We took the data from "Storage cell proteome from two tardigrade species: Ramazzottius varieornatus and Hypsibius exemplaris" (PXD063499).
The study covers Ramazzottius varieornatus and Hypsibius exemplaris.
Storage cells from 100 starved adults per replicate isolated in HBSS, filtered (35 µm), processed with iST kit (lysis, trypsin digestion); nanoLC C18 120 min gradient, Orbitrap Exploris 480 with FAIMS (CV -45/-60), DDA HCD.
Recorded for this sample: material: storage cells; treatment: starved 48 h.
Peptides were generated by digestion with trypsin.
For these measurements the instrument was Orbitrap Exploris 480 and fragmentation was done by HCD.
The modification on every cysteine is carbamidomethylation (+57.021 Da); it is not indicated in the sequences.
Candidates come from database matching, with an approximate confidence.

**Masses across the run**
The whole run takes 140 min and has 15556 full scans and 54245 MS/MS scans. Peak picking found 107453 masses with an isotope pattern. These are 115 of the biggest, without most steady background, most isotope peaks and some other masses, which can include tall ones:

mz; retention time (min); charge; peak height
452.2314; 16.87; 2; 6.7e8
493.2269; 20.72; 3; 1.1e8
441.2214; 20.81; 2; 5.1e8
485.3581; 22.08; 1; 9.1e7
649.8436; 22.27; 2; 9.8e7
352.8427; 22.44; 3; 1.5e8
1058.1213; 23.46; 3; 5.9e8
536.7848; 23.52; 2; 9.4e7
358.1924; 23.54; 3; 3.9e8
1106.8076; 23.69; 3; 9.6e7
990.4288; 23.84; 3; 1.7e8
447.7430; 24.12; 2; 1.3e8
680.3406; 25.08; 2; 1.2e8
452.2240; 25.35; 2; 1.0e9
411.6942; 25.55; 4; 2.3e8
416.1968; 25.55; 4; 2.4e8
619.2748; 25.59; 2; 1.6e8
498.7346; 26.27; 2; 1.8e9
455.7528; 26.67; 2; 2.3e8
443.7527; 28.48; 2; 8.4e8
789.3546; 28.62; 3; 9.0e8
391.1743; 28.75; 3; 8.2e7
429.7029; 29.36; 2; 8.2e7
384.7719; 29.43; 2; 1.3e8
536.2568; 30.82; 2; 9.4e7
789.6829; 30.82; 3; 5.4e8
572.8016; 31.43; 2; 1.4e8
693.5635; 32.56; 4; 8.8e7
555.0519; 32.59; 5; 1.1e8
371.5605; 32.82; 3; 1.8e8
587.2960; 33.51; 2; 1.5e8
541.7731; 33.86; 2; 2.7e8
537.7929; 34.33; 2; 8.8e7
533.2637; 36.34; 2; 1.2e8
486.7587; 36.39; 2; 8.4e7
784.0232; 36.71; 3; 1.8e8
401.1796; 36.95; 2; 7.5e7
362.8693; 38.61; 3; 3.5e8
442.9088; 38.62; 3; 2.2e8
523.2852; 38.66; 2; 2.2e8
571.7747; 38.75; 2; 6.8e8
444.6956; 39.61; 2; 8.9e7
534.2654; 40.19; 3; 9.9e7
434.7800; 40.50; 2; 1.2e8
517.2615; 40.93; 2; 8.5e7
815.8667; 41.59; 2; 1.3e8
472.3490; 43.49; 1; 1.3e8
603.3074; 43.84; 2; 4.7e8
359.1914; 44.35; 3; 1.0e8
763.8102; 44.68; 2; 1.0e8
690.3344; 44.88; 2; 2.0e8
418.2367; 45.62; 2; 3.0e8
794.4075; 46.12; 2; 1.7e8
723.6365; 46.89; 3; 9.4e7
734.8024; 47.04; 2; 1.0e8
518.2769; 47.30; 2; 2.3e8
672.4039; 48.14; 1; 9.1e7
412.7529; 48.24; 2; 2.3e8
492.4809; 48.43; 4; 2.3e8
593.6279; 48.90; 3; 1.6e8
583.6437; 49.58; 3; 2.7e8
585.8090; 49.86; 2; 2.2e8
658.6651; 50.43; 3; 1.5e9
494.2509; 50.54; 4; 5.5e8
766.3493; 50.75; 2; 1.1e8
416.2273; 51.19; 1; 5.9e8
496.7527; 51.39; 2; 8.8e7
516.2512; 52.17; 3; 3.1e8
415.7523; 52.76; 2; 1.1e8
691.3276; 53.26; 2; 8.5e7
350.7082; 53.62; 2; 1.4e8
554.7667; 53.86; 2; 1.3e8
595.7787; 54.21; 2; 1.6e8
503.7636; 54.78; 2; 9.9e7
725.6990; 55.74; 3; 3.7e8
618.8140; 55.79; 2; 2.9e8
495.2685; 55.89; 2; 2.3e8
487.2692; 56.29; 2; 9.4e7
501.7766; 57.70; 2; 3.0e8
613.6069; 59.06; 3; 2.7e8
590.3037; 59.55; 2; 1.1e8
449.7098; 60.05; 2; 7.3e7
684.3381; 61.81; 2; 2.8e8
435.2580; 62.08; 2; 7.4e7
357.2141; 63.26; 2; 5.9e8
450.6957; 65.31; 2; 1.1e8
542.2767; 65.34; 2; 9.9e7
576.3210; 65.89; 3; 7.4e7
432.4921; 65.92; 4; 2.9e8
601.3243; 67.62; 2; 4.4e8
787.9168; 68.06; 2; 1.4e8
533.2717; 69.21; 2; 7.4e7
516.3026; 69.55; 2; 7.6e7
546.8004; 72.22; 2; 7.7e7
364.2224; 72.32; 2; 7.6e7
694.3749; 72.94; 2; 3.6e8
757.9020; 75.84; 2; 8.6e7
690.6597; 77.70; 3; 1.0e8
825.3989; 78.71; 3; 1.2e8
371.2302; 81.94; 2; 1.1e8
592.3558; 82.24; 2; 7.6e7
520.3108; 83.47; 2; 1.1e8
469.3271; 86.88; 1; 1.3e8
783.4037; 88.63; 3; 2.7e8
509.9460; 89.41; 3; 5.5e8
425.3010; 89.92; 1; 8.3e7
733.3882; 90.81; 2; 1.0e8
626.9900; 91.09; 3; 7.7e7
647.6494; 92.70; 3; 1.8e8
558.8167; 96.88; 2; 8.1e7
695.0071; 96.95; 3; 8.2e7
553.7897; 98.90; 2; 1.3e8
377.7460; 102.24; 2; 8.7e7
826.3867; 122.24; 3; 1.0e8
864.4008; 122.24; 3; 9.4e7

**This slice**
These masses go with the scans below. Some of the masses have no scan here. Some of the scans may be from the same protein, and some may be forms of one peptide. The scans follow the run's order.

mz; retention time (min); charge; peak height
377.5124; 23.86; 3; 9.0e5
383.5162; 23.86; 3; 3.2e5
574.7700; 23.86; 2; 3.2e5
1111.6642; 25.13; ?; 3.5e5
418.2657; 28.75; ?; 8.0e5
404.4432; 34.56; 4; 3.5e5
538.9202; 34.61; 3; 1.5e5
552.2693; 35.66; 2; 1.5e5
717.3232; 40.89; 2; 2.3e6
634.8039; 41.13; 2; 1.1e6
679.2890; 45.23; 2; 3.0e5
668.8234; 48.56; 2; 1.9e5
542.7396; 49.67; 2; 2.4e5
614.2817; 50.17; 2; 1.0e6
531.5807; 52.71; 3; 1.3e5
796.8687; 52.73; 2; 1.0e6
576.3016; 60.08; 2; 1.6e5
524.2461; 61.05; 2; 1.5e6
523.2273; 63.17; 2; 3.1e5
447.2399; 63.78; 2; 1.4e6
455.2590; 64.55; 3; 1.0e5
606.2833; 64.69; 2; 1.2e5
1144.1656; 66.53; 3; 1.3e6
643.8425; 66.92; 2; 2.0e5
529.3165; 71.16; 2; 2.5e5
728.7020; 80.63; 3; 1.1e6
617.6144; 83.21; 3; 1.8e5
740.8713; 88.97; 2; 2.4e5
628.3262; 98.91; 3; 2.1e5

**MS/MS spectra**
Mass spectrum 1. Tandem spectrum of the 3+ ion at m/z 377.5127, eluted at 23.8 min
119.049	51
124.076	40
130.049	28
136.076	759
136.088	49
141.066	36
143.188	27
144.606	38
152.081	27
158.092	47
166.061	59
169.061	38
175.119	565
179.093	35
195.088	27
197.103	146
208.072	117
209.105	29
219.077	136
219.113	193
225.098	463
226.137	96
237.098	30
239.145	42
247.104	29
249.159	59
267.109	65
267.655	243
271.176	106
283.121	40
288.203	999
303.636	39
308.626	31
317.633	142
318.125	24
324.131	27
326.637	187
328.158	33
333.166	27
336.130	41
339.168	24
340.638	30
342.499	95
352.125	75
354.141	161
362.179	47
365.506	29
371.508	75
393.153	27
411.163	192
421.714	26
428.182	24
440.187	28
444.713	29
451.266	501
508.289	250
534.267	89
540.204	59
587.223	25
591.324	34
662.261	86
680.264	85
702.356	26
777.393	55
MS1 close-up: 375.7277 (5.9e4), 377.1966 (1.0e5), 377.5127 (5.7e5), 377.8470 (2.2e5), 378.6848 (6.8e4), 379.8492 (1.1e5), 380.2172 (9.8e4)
Ranking:
1) SHEGET[Dehydrated]GYIR (0.90)
Source protein: RRM domain-containing protein (RvY_15236-1, A0A1D1VYY2)
Ions assigned:
136.076 → imm. Y
141.066 → int. T[Dehydrated]G
144.606 → y2(2+)
158.092 → y1-NH3
175.119 → y1
197.103 → a2
225.098 → b2
226.137 → y3(2+)
267.109 → int. HE
271.176 → y2-NH3
288.203 → y2
324.131 → int. HEG
336.130 → b3-H2O
340.638 → b7(2+)
354.141 → b3
371.508 → p-H2O(3+)
393.153 → b4-H2O
411.163 → b4
444.713 → y8-H2O(2+)
451.266 → y3
508.289 → y4
540.204 → b5
591.324 → y5
680.264 → b7
702.356 → y6-H2O
777.393 → y7

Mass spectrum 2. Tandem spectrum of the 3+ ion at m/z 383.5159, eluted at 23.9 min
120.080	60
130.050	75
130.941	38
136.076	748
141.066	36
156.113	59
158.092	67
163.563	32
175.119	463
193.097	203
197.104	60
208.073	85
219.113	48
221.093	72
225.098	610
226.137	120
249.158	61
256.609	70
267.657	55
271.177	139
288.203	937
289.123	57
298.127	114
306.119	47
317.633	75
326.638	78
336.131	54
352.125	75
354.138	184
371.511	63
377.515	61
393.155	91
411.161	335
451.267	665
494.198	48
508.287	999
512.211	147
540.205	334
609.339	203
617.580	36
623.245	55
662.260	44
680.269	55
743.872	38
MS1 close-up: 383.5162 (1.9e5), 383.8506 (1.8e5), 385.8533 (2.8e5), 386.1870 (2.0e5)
Relative to scan 1, this peptide measures about 18.01 Da heavier. The peaks in common include that scan's b3, b4, b5, y1, y2, y3, y3(2+) and y4. Shifted by that mass: that scan's y5 to 609.339.
Ranking:
1) SHEGETGYIR (0.99)
Source protein: RRM domain-containing protein (RvY_15236-1, A0A1D1VYY2)
Ions assigned:
136.076 → imm. Y
158.092 → y1-NH3
175.119 → y1
193.097 → int. GY-CO
197.104 → a2
221.093 → int. GY
225.098 → b2
226.137 → y3(2+)
271.177 → y2-NH3
288.203 → y2
336.131 → b3-H2O
354.138 → b3
377.515 → p-H2O(3+)
393.155 → b4-H2O
411.161 → b4
451.267 → y3
508.287 → y4
512.211 → a5
540.205 → b5
609.339 → y5
623.245 → b6-H2O
680.269 → b7-H2O

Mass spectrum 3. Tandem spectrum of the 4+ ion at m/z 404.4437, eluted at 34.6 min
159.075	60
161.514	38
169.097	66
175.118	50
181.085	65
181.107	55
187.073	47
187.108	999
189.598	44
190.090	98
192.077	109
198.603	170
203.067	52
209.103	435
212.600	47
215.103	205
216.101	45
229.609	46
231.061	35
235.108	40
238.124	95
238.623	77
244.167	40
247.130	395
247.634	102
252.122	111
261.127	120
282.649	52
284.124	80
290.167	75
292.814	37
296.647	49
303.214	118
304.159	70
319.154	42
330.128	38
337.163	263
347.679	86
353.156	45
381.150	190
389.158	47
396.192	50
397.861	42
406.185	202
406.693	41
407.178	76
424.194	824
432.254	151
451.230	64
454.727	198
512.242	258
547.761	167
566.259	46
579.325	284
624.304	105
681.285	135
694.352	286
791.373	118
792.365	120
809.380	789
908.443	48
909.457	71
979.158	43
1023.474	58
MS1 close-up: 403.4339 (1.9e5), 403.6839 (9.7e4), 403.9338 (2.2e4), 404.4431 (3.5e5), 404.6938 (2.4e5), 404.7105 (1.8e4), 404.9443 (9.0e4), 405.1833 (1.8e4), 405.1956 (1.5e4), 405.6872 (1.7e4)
Ranking:
1) AHQSPADVDDFERK (0.99)
Source protein: Yip1 domain-containing protein (RvY_09713-1, A0A1D1VAD8)
Ions assigned:
159.075 → int. AD-CO
169.097 → int. PA
181.107 → a2
187.073 → int. AD
187.108 → int. DV-CO
203.067 → int. DD-CO
209.103 → b2
212.600 → b4(2+)
215.103 → int. DV
231.061 → int. DD
252.122 → b5-H2O(2+)
261.127 → b5(2+)
284.124 → int. PAD
290.167 → y4(2+)
296.647 → b6(2+)
303.214 → y2
319.154 → b3-H2O
330.128 → int. DVD
337.163 → b3
347.679 → y5(2+)
353.156 → int. HQS
396.192 → y6-H2O(2+)
397.861 → y10(3+)
406.185 → b4-H2O
424.194 → b4
432.254 → y3
454.727 → y7(2+)
512.242 → y8(2+)
547.761 → y9(2+)
579.325 → y4
694.352 → y5
791.373 → y6-H2O
809.380 → y6
908.443 → y7
1023.474 → y8

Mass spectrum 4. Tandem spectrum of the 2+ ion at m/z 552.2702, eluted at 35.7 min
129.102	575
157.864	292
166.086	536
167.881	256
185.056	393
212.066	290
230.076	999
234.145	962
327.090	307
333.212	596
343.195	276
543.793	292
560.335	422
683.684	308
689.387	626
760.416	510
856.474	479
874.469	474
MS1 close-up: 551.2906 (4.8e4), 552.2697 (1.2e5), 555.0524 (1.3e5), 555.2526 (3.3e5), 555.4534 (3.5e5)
Ranking:
1) DNNAENIVSK (0.99)
Source protein: Uncharacterized protein (RvY_13943-1, A0A1D1VPQ3)
Ions assigned:
129.102 → y1-H2O
212.066 → b2-H2O
230.076 → b2
234.145 → y2
327.090 → b3-NH3
333.212 → y3
560.335 → y5
689.387 → y6
760.416 → y7
874.469 → y8

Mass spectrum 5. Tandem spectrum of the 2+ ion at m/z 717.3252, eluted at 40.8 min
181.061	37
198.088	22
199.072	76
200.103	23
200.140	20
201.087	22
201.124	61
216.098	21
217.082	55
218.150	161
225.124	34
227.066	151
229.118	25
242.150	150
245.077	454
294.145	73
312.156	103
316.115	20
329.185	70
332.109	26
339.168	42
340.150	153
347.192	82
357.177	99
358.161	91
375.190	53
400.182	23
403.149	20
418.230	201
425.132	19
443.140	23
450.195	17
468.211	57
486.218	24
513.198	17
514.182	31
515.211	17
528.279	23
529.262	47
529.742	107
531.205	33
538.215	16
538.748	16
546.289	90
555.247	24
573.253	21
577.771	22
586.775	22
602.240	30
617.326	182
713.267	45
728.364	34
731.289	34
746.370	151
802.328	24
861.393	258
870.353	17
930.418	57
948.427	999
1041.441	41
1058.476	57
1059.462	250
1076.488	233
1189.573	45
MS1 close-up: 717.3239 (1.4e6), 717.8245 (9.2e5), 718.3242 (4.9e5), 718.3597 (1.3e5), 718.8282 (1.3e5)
Ranking:
1) EDLQSDEAQAEAK (0.99)
Source protein: Uncharacterized protein (RvY_16685-1, A0A1D1W3N8)
Ions assigned:
198.088 → int. QS-H2O
200.103 → int. AQ
200.140 → y2-H2O
201.087 → int. EA
201.124 → y2-NH3
216.098 → int. QS
217.082 → a2
218.150 → y2
227.066 → b2-H2O
229.118 → int. DL
242.150 → int. LQ
245.077 → b2
316.115 → int. DEA
329.185 → y3-H2O
332.109 → int. SDE
340.150 → b3-H2O
347.192 → y3
357.177 → int. DLQ
358.161 → b3
400.182 → int. EAQA
403.149 → int. SDEA
418.230 → y4
468.211 → b4-H2O
486.218 → b4
528.279 → y5-H2O
529.262 → y5-NH3
529.742 → y10-H2O(2+)
538.748 → y10(2+)
546.289 → y5
555.247 → b5-H2O
573.253 → b5
586.775 → y11-NH3(2+)
617.326 → y6
728.364 → y7-H2O
746.370 → y7
861.393 → y8
870.353 → b8-H2O
930.418 → y9-H2O
948.427 → y9
1058.476 → y10-H2O
1059.462 → y10-NH3
1076.488 → y10
1189.573 → y11

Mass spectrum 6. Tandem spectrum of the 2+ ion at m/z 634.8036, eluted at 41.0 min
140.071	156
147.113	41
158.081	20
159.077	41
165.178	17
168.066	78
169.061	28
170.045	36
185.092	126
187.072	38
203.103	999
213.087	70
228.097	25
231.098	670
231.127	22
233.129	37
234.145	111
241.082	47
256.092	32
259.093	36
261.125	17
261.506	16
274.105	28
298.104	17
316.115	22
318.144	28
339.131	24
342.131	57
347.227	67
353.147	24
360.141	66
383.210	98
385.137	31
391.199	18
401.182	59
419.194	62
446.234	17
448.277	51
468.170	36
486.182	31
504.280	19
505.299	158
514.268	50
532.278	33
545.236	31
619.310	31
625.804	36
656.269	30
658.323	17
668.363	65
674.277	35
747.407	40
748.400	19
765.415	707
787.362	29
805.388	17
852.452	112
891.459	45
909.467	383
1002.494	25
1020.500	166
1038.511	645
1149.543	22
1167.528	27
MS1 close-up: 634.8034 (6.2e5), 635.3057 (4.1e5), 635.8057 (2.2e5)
Ranking:
1) TEEGSPYGTISK (0.99)
Source protein: Uncharacterized protein (RvY_16685-1, A0A1D1W3N8)
Ions assigned:
147.113 → y1
159.077 → int. GT
169.061 → int. EG-H2O
185.092 → int. SP
187.072 → int. EG
203.103 → a2
213.087 → b2-H2O
231.098 → b2
233.129 → int. PY-CO
234.145 → y2
241.082 → int. EE-H2O
256.092 → int. EGS-H2O
259.093 → int. EE
261.125 → int. PY
274.105 → int. EGS
298.104 → int. EEG-H2O
316.115 → int. EEG
318.144 → int. PYG
342.131 → b3-H2O
347.227 → y3
360.141 → b3
383.210 → y7(2+)
419.194 → int. PYGT
446.234 → y9-H2O(2+)
448.277 → y4
486.182 → b5-H2O
505.299 → y5
532.278 → int. PYGTI
619.310 → int. PYGTIS
625.804 → p-H2O(2+)
668.363 → y6
747.407 → y7-H2O
765.415 → y7
852.452 → y8
891.459 → y9-H2O
909.467 → y9
1020.500 → y10-H2O
1038.511 → y10
1149.543 → y11-H2O

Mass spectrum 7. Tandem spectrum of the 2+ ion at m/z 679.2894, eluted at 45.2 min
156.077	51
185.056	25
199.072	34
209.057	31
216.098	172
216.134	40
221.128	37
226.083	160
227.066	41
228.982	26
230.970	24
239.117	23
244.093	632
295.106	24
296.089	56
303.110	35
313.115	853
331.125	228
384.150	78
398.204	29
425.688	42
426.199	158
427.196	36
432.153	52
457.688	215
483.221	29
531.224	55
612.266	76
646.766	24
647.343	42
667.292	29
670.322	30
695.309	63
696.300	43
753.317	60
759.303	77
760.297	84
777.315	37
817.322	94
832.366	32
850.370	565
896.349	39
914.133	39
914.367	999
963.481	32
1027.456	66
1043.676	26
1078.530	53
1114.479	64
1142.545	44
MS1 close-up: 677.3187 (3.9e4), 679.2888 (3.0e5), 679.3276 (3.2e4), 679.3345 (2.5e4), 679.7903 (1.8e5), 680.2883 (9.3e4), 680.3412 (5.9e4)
Ranking:
1) NESLPGGGDVEM[Oxidation]H (0.99)
Source protein: Uncharacterized protein (RvY_13943-1, A0A1D1VPQ3)
Ions assigned:
156.077 → y1
216.098 → a2
226.083 → b2-H2O
227.066 → b2-NH3
244.093 → b2
303.110 → y2
313.115 → b3-H2O
331.125 → b3
384.150 → int. PGGGD
425.688 → y9-CH4SO(2+)
426.199 → b4-H2O
432.153 → y3
457.688 → y9(2+)
483.221 → int. PGGGDV
531.224 → y4
695.309 → b8-NH3
696.300 → y7-CH4SO
753.317 → y8-CH4SO
760.297 → y7
817.322 → y8
850.370 → y9-CH4SO
896.349 → y9-H2O
914.367 → y9
1027.456 → y10
1114.479 → y11

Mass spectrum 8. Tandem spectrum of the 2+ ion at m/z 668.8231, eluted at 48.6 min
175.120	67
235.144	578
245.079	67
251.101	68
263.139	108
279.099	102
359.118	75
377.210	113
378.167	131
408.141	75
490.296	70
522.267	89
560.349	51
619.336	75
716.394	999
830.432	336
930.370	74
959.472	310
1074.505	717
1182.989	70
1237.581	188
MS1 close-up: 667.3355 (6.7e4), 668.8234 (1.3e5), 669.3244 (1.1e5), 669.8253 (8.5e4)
Ranking:
1) VYDENPELTTR (0.99)
Source protein: Ig-like domain-containing protein (RvY_05569-1, A0A1D1V264)
Ions assigned:
175.120 → y1
235.144 → a2
251.101 → int. YD-CO
263.139 → b2
279.099 → int. YD
359.118 → int. DEN
377.210 → y3
378.167 → b3
408.141 → int. YDE
490.296 → y4
619.336 → y5
716.394 → y6
830.432 → y7
959.472 → y8
1074.505 → y9
1237.581 → y10

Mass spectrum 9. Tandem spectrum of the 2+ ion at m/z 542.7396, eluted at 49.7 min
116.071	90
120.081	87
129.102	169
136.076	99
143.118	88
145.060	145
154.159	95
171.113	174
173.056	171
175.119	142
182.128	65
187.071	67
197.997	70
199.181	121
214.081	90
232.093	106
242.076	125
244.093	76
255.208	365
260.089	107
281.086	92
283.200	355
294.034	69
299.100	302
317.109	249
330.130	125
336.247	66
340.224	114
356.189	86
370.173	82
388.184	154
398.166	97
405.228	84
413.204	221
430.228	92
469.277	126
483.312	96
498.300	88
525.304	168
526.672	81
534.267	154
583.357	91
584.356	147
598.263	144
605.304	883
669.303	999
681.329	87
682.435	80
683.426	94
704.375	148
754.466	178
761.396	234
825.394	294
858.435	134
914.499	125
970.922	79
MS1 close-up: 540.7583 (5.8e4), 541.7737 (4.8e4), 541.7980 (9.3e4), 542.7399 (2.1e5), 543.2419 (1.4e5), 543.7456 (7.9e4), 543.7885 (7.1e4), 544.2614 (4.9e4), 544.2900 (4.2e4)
Ranking:
1) DGSGVAEFM[Oxidation]R (0.85)
Source protein: RRM domain-containing protein (RvY_15236-1, A0A1D1VYY2)
Ions assigned:
120.081 → imm. F
145.060 → a2
173.056 → b2
175.119 → y1
232.093 → a3
242.076 → b3-H2O
260.089 → b3
299.100 → b4-H2O
317.109 → b4
398.166 → b5-H2O
413.204 → y7(2+)
534.267 → y4-CH4SO
598.263 → y4
605.304 → y5-CH4SO
669.303 → y5
704.375 → y6-CH4SO
761.396 → y7-CH4SO
825.394 → y7

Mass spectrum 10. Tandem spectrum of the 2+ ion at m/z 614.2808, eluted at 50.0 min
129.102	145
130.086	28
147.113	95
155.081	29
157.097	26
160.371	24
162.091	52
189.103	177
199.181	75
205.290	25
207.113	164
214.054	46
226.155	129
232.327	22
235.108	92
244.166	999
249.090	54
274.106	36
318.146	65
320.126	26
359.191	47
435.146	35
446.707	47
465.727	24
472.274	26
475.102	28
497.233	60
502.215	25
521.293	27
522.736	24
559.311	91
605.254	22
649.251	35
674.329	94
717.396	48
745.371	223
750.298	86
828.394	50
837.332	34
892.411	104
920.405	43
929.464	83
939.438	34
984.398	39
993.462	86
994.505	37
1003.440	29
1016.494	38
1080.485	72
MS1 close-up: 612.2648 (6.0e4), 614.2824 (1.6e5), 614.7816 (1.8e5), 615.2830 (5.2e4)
Ranking:
1) FSTM[Oxidation]ADSLDPK (0.99)
Source protein: Uncharacterized protein (RvY_16685-1, A0A1D1W3N8)
Ions assigned:
129.102 → y1-H2O
130.086 → y1-NH3
147.113 → y1
207.113 → a2
226.155 → y2-H2O
235.108 → b2
244.166 → y2
249.090 → int. TM[Oxidation]
274.106 → int. ADS
318.146 → b3-H2O
320.126 → int. TM[Oxidation]A
359.191 → y3
446.707 → y8(2+)
472.274 → y4
497.233 → y9(2+)
559.311 → y5
605.254 → b6-CH4SO
674.329 → y6
745.371 → y7
892.411 → y8
920.405 → b9-CH4SO
929.464 → y9-CH4SO
984.398 → b9
993.462 → y9
1016.494 → y10-CH4SO
1080.485 → y10

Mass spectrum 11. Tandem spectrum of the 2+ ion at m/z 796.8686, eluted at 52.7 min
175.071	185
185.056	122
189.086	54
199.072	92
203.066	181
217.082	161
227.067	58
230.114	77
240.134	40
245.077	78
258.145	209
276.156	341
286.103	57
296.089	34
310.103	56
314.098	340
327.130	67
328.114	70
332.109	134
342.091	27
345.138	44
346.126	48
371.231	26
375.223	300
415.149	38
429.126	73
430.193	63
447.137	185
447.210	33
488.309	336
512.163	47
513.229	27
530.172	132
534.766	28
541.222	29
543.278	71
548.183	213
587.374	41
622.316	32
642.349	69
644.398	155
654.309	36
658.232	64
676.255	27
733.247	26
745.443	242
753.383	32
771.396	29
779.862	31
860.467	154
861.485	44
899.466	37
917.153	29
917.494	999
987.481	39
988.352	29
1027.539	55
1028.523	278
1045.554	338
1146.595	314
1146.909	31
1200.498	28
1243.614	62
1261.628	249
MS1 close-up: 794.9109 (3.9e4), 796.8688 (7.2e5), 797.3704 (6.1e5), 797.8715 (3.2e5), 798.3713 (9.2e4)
Ranking:
1) DSEDTQGDTGVLVEK (0.99)
Source protein: Uncharacterized protein (RvY_16685-1, A0A1D1W3N8)
Ions assigned:
175.071 → a2
185.056 → b2-H2O
189.086 → int. SE-CO
199.072 → int. SE-H2O
203.066 → b2
217.082 → int. SE
227.067 → int. ED-H2O
230.114 → int. TQ
245.077 → int. ED
258.145 → y2-H2O
276.156 → y2
314.098 → b3-H2O
327.130 → int. DTQ-H2O
328.114 → int. EDT-H2O
332.109 → b3
345.138 → int. DTQ
346.126 → int. EDT
371.231 → int. TGVL
375.223 → y3
429.126 → b4-H2O
447.137 → b4
488.309 → y4
530.172 → b5-H2O
548.183 → b5
587.374 → y5
622.316 → y12-H2O(2+)
644.398 → y6
658.232 → b6-H2O
745.443 → y7
860.467 → y8
917.494 → y9
988.352 → b10-H2O
1027.539 → y10-H2O
1028.523 → y10-NH3
1045.554 → y10
1146.595 → y11
1200.498 → b12-H2O
1243.614 → y12-H2O
1261.628 → y12

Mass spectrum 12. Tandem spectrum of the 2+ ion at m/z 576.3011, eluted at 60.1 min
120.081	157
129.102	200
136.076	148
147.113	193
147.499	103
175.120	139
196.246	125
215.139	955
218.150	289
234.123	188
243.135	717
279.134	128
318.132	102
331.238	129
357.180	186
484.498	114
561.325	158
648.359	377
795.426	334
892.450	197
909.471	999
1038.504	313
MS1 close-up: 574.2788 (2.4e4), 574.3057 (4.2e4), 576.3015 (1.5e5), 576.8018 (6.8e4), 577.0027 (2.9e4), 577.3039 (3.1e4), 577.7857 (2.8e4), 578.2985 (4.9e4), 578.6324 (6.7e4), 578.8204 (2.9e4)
Ranking:
1) LENFSTEIAK (0.99)
Source protein: Uncharacterized protein (RvY_13943-1, A0A1D1VPQ3)
Ions assigned:
120.081 → imm. F
129.102 → y1-H2O
147.113 → y1
215.139 → a2
218.150 → y2
243.135 → b2
318.132 → int. STE
331.238 → y3
357.180 → b3
561.325 → y5
648.359 → y6
795.426 → y7
892.450 → y8-NH3
909.471 → y8
1038.504 → y9

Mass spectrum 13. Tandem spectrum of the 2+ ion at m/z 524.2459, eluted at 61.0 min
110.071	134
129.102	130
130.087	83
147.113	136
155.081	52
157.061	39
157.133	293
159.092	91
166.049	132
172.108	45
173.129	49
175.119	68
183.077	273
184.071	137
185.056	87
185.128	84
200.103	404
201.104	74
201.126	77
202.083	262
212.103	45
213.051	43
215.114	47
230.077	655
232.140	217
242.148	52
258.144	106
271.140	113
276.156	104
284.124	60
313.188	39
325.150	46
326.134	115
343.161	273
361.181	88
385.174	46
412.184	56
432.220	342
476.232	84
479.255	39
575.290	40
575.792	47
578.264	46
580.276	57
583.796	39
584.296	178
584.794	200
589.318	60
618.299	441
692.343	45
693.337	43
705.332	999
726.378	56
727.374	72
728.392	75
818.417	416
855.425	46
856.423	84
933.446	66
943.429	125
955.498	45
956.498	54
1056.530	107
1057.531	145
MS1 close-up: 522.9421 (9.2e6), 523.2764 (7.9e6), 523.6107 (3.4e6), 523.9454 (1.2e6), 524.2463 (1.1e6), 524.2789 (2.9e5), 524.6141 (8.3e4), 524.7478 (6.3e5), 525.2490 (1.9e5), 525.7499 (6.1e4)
Ranking:
1) NDLSWAEGR (0.99)
Source protein: Uncharacterized protein (RvY_16685-1, A0A1D1W3N8)
Ions assigned:
159.092 → imm. W
175.119 → y1
202.083 → a2
213.051 → b2-NH3
215.114 → y2-NH3
230.077 → b2
232.140 → y2
325.150 → b3-H2O
326.134 → b3-NH3
343.161 → b3
361.181 → y3
412.184 → b4-H2O
432.220 → y4
618.299 → y5
705.332 → y6
818.417 → y7
933.446 → y8
Another precursor seems to contribute: AQAIQTVEHIAEEK (3+, m/z 522.94): y1 147.113, b2 200.103, b3 271.140, y2 276.156, y4 476.232, y5 589.318, y6 726.378, y7 855.425

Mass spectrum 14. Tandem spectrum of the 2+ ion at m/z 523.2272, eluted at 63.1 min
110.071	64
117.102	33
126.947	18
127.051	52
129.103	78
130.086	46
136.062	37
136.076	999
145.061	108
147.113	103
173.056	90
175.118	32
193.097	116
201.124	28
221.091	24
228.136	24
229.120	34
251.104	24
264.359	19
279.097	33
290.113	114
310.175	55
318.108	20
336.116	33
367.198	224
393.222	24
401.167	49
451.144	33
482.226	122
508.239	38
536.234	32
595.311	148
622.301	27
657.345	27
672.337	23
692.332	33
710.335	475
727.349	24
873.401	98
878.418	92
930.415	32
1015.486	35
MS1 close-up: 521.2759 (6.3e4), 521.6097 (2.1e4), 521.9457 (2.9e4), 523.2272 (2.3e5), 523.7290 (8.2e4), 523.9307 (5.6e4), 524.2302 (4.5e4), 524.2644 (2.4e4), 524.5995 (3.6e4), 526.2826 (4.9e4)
Ranking:
1) DGYDLDGYK (0.99)
Source protein: RRM domain-containing protein (RvY_15236-1, A0A1D1VYY2)
Ions assigned:
129.103 → y1-H2O
130.086 → y1-NH3
136.076 → imm. Y
145.061 → a2
147.113 → y1
173.056 → b2
193.097 → int. GY-CO
201.124 → int. DL-CO
221.091 → int. GY
229.120 → int. DL
251.104 → int. YD-CO
279.097 → int. YD
310.175 → y2
318.108 → b3-H2O
336.116 → b3
367.198 → y3
401.167 → int. DLDG
451.144 → b4
482.226 → y4
595.311 → y5
692.332 → y6-H2O
710.335 → y6
873.401 → y7
930.415 → y8

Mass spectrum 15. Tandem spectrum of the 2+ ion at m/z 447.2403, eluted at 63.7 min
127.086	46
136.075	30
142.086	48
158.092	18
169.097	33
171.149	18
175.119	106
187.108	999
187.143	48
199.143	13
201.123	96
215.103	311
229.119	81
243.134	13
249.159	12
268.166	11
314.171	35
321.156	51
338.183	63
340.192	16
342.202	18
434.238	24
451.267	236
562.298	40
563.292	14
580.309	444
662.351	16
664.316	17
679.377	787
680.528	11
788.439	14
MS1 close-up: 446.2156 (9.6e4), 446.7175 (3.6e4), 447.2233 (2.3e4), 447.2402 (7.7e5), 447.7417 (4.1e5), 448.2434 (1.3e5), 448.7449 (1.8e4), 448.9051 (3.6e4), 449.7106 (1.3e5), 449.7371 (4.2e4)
Ranking:
1) DVVELYR (0.90)
2) DVVEIYR (0.10)
Source protein: Uncharacterized protein (RvY_16685-1, A0A1D1W3N8)
Ions assigned (best match):
136.075 → imm. Y
158.092 → y1-NH3
171.149 → int. VV-CO
175.119 → y1
187.108 → a2
199.143 → int. VV
201.123 → int. VE-CO
215.103 → b2
229.119 → int. VE
243.134 → int. EL
314.171 → b3
321.156 → y2-NH3
338.183 → y2
340.192 → y5(2+)
342.202 → int. VEL
434.238 → y3-NH3
451.267 → y3
562.298 → y4-H2O
580.309 → y4
662.351 → y5-NH3
679.377 → y5

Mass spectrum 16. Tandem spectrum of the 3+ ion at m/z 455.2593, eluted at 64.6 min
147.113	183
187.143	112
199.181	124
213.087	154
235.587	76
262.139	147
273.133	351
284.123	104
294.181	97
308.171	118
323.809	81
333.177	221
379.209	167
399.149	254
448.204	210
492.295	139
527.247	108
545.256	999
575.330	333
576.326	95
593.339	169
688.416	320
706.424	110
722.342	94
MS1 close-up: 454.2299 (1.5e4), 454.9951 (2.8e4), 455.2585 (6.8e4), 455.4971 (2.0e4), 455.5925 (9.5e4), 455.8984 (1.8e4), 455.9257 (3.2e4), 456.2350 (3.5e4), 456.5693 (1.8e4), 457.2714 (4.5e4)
Ranking:
1) AVHALTLLPDADK (0.99)
Source protein: Uncharacterized protein (RvY_13943-1, A0A1D1VPQ3)
Ions assigned:
147.113 → y1
213.087 → int. PD
262.139 → y2
273.133 → y5(2+)
284.123 → int. PDA
308.171 → b3
333.177 → y3
379.209 → b4
399.149 → int. PDAD
448.204 → y4
492.295 → b5
527.247 → y5-H2O
545.256 → y5
575.330 → b6-H2O
593.339 → b6
688.416 → b7-H2O
706.424 → b7

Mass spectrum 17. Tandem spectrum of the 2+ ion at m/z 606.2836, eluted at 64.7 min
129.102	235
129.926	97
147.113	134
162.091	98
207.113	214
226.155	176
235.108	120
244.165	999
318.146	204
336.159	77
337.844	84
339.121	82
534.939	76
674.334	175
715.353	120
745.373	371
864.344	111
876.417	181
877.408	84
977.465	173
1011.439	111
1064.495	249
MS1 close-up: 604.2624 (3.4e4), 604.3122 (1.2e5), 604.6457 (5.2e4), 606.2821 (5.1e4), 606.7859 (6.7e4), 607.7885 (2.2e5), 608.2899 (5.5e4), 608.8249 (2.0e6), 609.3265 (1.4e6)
Relative to scan 10, the neutral mass is about 15.99 Da lighter. Shared peaks include that scan's b2, y1, y2, y6 and y7. Shifted by that mass: that scan's y8 to 876.417, y9 to 977.465, y10 to 1064.495.
Ranking:
1) FSTMADSLDPK (0.99)
Source protein: Uncharacterized protein (RvY_16685-1, A0A1D1W3N8)
Ions assigned:
129.102 → y1-H2O
147.113 → y1
207.113 → a2
226.155 → y2-H2O
235.108 → b2
244.165 → y2
318.146 → b3-H2O
336.159 → b3
674.334 → y6
745.373 → y7
876.417 → y8
977.465 → y9
1064.495 → y10

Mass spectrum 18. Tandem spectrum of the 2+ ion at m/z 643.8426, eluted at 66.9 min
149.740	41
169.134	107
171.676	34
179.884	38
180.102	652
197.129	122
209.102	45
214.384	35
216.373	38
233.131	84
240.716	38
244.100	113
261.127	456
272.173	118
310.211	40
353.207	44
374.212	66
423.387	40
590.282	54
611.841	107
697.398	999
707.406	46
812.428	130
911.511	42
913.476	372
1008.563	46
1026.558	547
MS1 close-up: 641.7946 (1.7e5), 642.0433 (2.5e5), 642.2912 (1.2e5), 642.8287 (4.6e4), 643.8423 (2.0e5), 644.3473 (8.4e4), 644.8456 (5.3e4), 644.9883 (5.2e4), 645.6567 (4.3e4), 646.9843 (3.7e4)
Ranking:
1) IM[Oxidation]ITDPSQIPR (0.99)
Source protein: Uncharacterized protein (RvY_08826-1, A0A1D1V776)
Ions assigned:
197.129 → b2-CH4SO
233.131 → a2
261.127 → b2
272.173 → y2
310.211 → b3-CH4SO
374.212 → b3
590.282 → b5
611.841 → p-CH4SO(2+)
697.398 → y6
812.428 → y7
913.476 → y8
1026.558 → y9

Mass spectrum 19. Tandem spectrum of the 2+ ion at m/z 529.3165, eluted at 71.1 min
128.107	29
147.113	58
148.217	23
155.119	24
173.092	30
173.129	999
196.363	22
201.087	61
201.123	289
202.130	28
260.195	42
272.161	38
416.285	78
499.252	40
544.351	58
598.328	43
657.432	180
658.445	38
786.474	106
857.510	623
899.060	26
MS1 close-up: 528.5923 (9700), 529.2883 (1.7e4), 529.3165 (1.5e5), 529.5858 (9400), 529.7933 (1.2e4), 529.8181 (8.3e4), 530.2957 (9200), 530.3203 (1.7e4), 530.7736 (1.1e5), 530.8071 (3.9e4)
Ranking:
1) SIAELQGVIK (0.99)
Source protein: Uncharacterized protein (RvY_13943-1, A0A1D1VPQ3)
Ions assigned:
147.113 → y1
173.092 → int. AE-CO
173.129 → a2
201.087 → int. AE
201.123 → b2
260.195 → y2
272.161 → b3
416.285 → y4
544.351 → y5
657.432 → y6
786.474 → y7
857.510 → y8

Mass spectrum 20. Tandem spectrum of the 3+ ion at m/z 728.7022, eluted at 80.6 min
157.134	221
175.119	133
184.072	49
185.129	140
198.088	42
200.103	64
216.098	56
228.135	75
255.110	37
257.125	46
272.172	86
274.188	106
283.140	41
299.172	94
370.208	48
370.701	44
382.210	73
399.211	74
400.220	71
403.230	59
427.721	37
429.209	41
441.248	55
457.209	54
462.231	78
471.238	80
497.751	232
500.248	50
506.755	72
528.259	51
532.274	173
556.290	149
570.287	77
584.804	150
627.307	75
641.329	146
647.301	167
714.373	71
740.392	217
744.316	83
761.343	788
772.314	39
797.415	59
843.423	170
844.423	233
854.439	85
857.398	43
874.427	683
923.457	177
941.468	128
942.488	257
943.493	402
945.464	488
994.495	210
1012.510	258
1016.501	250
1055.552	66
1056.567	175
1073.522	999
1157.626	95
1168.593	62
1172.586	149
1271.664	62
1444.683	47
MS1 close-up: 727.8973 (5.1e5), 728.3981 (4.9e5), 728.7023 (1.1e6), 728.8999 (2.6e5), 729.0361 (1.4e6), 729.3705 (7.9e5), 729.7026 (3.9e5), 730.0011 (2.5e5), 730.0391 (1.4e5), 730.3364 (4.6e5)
Ranking:
1) LAGGAAEAVGGSAVGAAINDEEVR (0.99)
Source protein: Uncharacterized protein (RvY_16685-1, A0A1D1W3N8)
Ions assigned:
157.134 → a2
175.119 → y1
185.129 → b2
198.088 → int. GSA-H2O
200.103 → int. GAA
216.098 → int. GSA
228.135 → int. IN
257.125 → int. AGGA
274.188 → y2
299.172 → b4
370.208 → b5
403.230 → y3
429.209 → y7-NH3(2+)
441.248 → b6
528.259 → y10-H2O(2+)
532.274 → y4
570.287 → b7
641.329 → b8
647.301 → y5
740.392 → b9
744.316 → y6-NH3
761.343 → y6
797.415 → b10
854.439 → b11
857.398 → y7-NH3
874.427 → y7
923.457 → b12-H2O
941.468 → b12
945.464 → y8
994.495 → b13-H2O
1012.510 → b13
1016.501 → y9
1073.522 → y10
1168.593 → b15
1172.586 → y11

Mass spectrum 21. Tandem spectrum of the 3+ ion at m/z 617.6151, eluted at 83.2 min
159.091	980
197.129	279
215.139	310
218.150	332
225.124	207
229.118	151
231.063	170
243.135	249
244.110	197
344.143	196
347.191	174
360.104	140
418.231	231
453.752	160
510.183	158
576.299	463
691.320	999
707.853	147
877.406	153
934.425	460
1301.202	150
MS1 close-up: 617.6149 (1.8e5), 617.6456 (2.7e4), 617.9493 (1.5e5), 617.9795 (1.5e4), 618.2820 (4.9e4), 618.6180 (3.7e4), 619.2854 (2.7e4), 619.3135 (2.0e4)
Ranking:
1) ELLDDETTGWDSAAEAK (0.99)
Source protein: Uncharacterized protein (RvY_16685-1, A0A1D1W3N8)
Ions assigned:
159.091 → imm. W
215.139 → a2
218.150 → y2
225.124 → b2-H2O
229.118 → int. LD
231.063 → int. DD
243.135 → b2
244.110 → int. GW
344.143 → int. LDD
347.191 → y3
360.104 → int. DDE
418.231 → y4
576.299 → y6
691.320 → y7
877.406 → y8
934.425 → y9

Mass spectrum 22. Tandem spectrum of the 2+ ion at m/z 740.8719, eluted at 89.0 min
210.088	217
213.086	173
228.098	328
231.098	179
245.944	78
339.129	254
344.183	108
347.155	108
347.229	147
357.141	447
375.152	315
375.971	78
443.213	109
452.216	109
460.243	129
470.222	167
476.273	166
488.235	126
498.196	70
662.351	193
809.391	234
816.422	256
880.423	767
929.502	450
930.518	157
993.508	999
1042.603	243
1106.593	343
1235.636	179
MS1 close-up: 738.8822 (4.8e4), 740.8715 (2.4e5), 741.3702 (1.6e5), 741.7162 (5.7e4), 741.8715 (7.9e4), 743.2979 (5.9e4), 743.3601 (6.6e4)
Ranking:
1) GSTEILAM[Oxidation]WETVK (0.99)
Source protein: Uncharacterized protein (RvY_13943-1, A0A1D1VPQ3)
Ions assigned:
213.086 → int. TE-H2O
228.098 → b3-H2O
231.098 → int. TE
344.183 → int. TEI
347.155 → a4
347.229 → y3
357.141 → b4-H2O
375.152 → b4
460.243 → a5
470.222 → b5-H2O
476.273 → y4
488.235 → b5
662.351 → y5
809.391 → y6
816.422 → y7-CH4SO
880.423 → y7
993.508 → y8
1106.593 → y9
1235.636 → y10

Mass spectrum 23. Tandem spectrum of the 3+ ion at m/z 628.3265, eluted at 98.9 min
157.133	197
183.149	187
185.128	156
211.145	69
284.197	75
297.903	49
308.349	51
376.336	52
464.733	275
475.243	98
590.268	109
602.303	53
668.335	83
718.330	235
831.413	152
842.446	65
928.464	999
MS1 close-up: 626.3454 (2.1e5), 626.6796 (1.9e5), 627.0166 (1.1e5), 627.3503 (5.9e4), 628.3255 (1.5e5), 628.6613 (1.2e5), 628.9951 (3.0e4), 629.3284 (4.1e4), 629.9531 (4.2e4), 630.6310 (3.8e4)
Ranking:
1) AIVAEDSVGIPLQDWNR (0.90)
Source protein: Uncharacterized protein (RvY_16685-1, A0A1D1W3N8)
Ions assigned:
157.133 → a2
183.149 → int. IP-CO
185.128 → b2
211.145 → int. IP
284.197 → b3
464.733 → y7(2+)
475.243 → y3
590.268 → y4
718.330 → y5
831.413 → y6
928.464 → y7

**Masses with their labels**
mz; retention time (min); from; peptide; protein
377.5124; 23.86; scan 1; SHEGET[Dehydrated]GYIR; RRM domain-containing protein (A0A1D1VYY2)
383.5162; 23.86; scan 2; SHEGETGYIR; RRM domain-containing protein (A0A1D1VYY2)
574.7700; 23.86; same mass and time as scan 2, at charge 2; SHEGETGYIR; RRM domain-containing protein (A0A1D1VYY2)
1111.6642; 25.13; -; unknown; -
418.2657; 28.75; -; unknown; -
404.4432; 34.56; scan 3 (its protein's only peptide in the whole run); AHQSPADVDDFERK; Yip1 domain-containing protein (A0A1D1VAD8) (rests on one peptide)
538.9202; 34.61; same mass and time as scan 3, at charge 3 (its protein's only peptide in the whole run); AHQSPADVDDFERK; Yip1 domain-containing protein (A0A1D1VAD8) (rests on one peptide)
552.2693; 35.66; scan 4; DNNAENIVSK; Uncharacterized protein (A0A1D1VPQ3)
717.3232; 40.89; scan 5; EDLQSDEAQAEAK; Uncharacterized protein (A0A1D1W3N8)
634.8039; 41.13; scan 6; TEEGSPYGTISK; Uncharacterized protein (A0A1D1W3N8)
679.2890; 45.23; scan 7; NESLPGGGDVEM[Oxidation]H; Uncharacterized protein (A0A1D1VPQ3)
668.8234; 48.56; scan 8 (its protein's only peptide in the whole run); VYDENPELTTR; Ig-like domain-containing protein (A0A1D1V264) (rests on one peptide)
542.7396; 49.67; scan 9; DGSGVAEFM[Oxidation]R; RRM domain-containing protein (A0A1D1VYY2)
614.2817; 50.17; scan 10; FSTM[Oxidation]ADSLDPK; Uncharacterized protein (A0A1D1W3N8)
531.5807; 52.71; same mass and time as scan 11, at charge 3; DSEDTQGDTGVLVEK; Uncharacterized protein (A0A1D1W3N8)
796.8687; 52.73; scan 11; DSEDTQGDTGVLVEK; Uncharacterized protein (A0A1D1W3N8)
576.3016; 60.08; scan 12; LENFSTEIAK; Uncharacterized protein (A0A1D1VPQ3)
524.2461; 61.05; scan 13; NDLSWAEGR; Uncharacterized protein (A0A1D1W3N8)
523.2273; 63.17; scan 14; DGYDLDGYK; RRM domain-containing protein (A0A1D1VYY2)
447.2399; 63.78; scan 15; DVVELYR; Uncharacterized protein (A0A1D1W3N8)
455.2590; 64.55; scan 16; AVHALTLLPDADK; Uncharacterized protein (A0A1D1VPQ3)
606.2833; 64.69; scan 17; FSTMADSLDPK; Uncharacterized protein (A0A1D1W3N8)
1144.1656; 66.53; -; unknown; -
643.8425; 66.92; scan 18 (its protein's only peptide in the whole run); IM[Oxidation]ITDPSQIPR; Uncharacterized protein (A0A1D1V776) (rests on one peptide)
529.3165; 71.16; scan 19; SIAELQGVIK; Uncharacterized protein (A0A1D1VPQ3)
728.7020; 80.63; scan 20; LAGGAAEAVGGSAVGAAINDEEVR; Uncharacterized protein (A0A1D1W3N8)
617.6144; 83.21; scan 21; ELLDDETTGWDSAAEAK; Uncharacterized protein (A0A1D1W3N8)
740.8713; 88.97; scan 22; GSTEILAM[Oxidation]WETVK; Uncharacterized protein (A0A1D1VPQ3)
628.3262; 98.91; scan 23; AIVAEDSVGIPLQDWNR; Uncharacterized protein (A0A1D1W3N8)

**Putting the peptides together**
- Scans 1, 2, 9 and 14: 3 peptides of RRM domain-containing protein (RvY_15236-1, A0A1D1VYY2). These scans cover residues 71-79, 172-181 and 199-208 of its 295 residues.
- Scans 4, 7, 12, 16, 19 and 22: 6 peptides of Uncharacterized protein (RvY_13943-1, A0A1D1VPQ3). These scans cover residues 81-90, 1155-1164, 1192-1204 and 1207-1242 of its 1242 residues.
- Scans 5, 6, 10, 11, 13, 15, 17, 20, 21 and 23: 9 peptides of Uncharacterized protein (RvY_16685-1, A0A1D1W3N8). These scans cover residues 44-52, 148-167, 218-234, 263-277, 286-309, 326-354 and 386-396 of its 413 residues.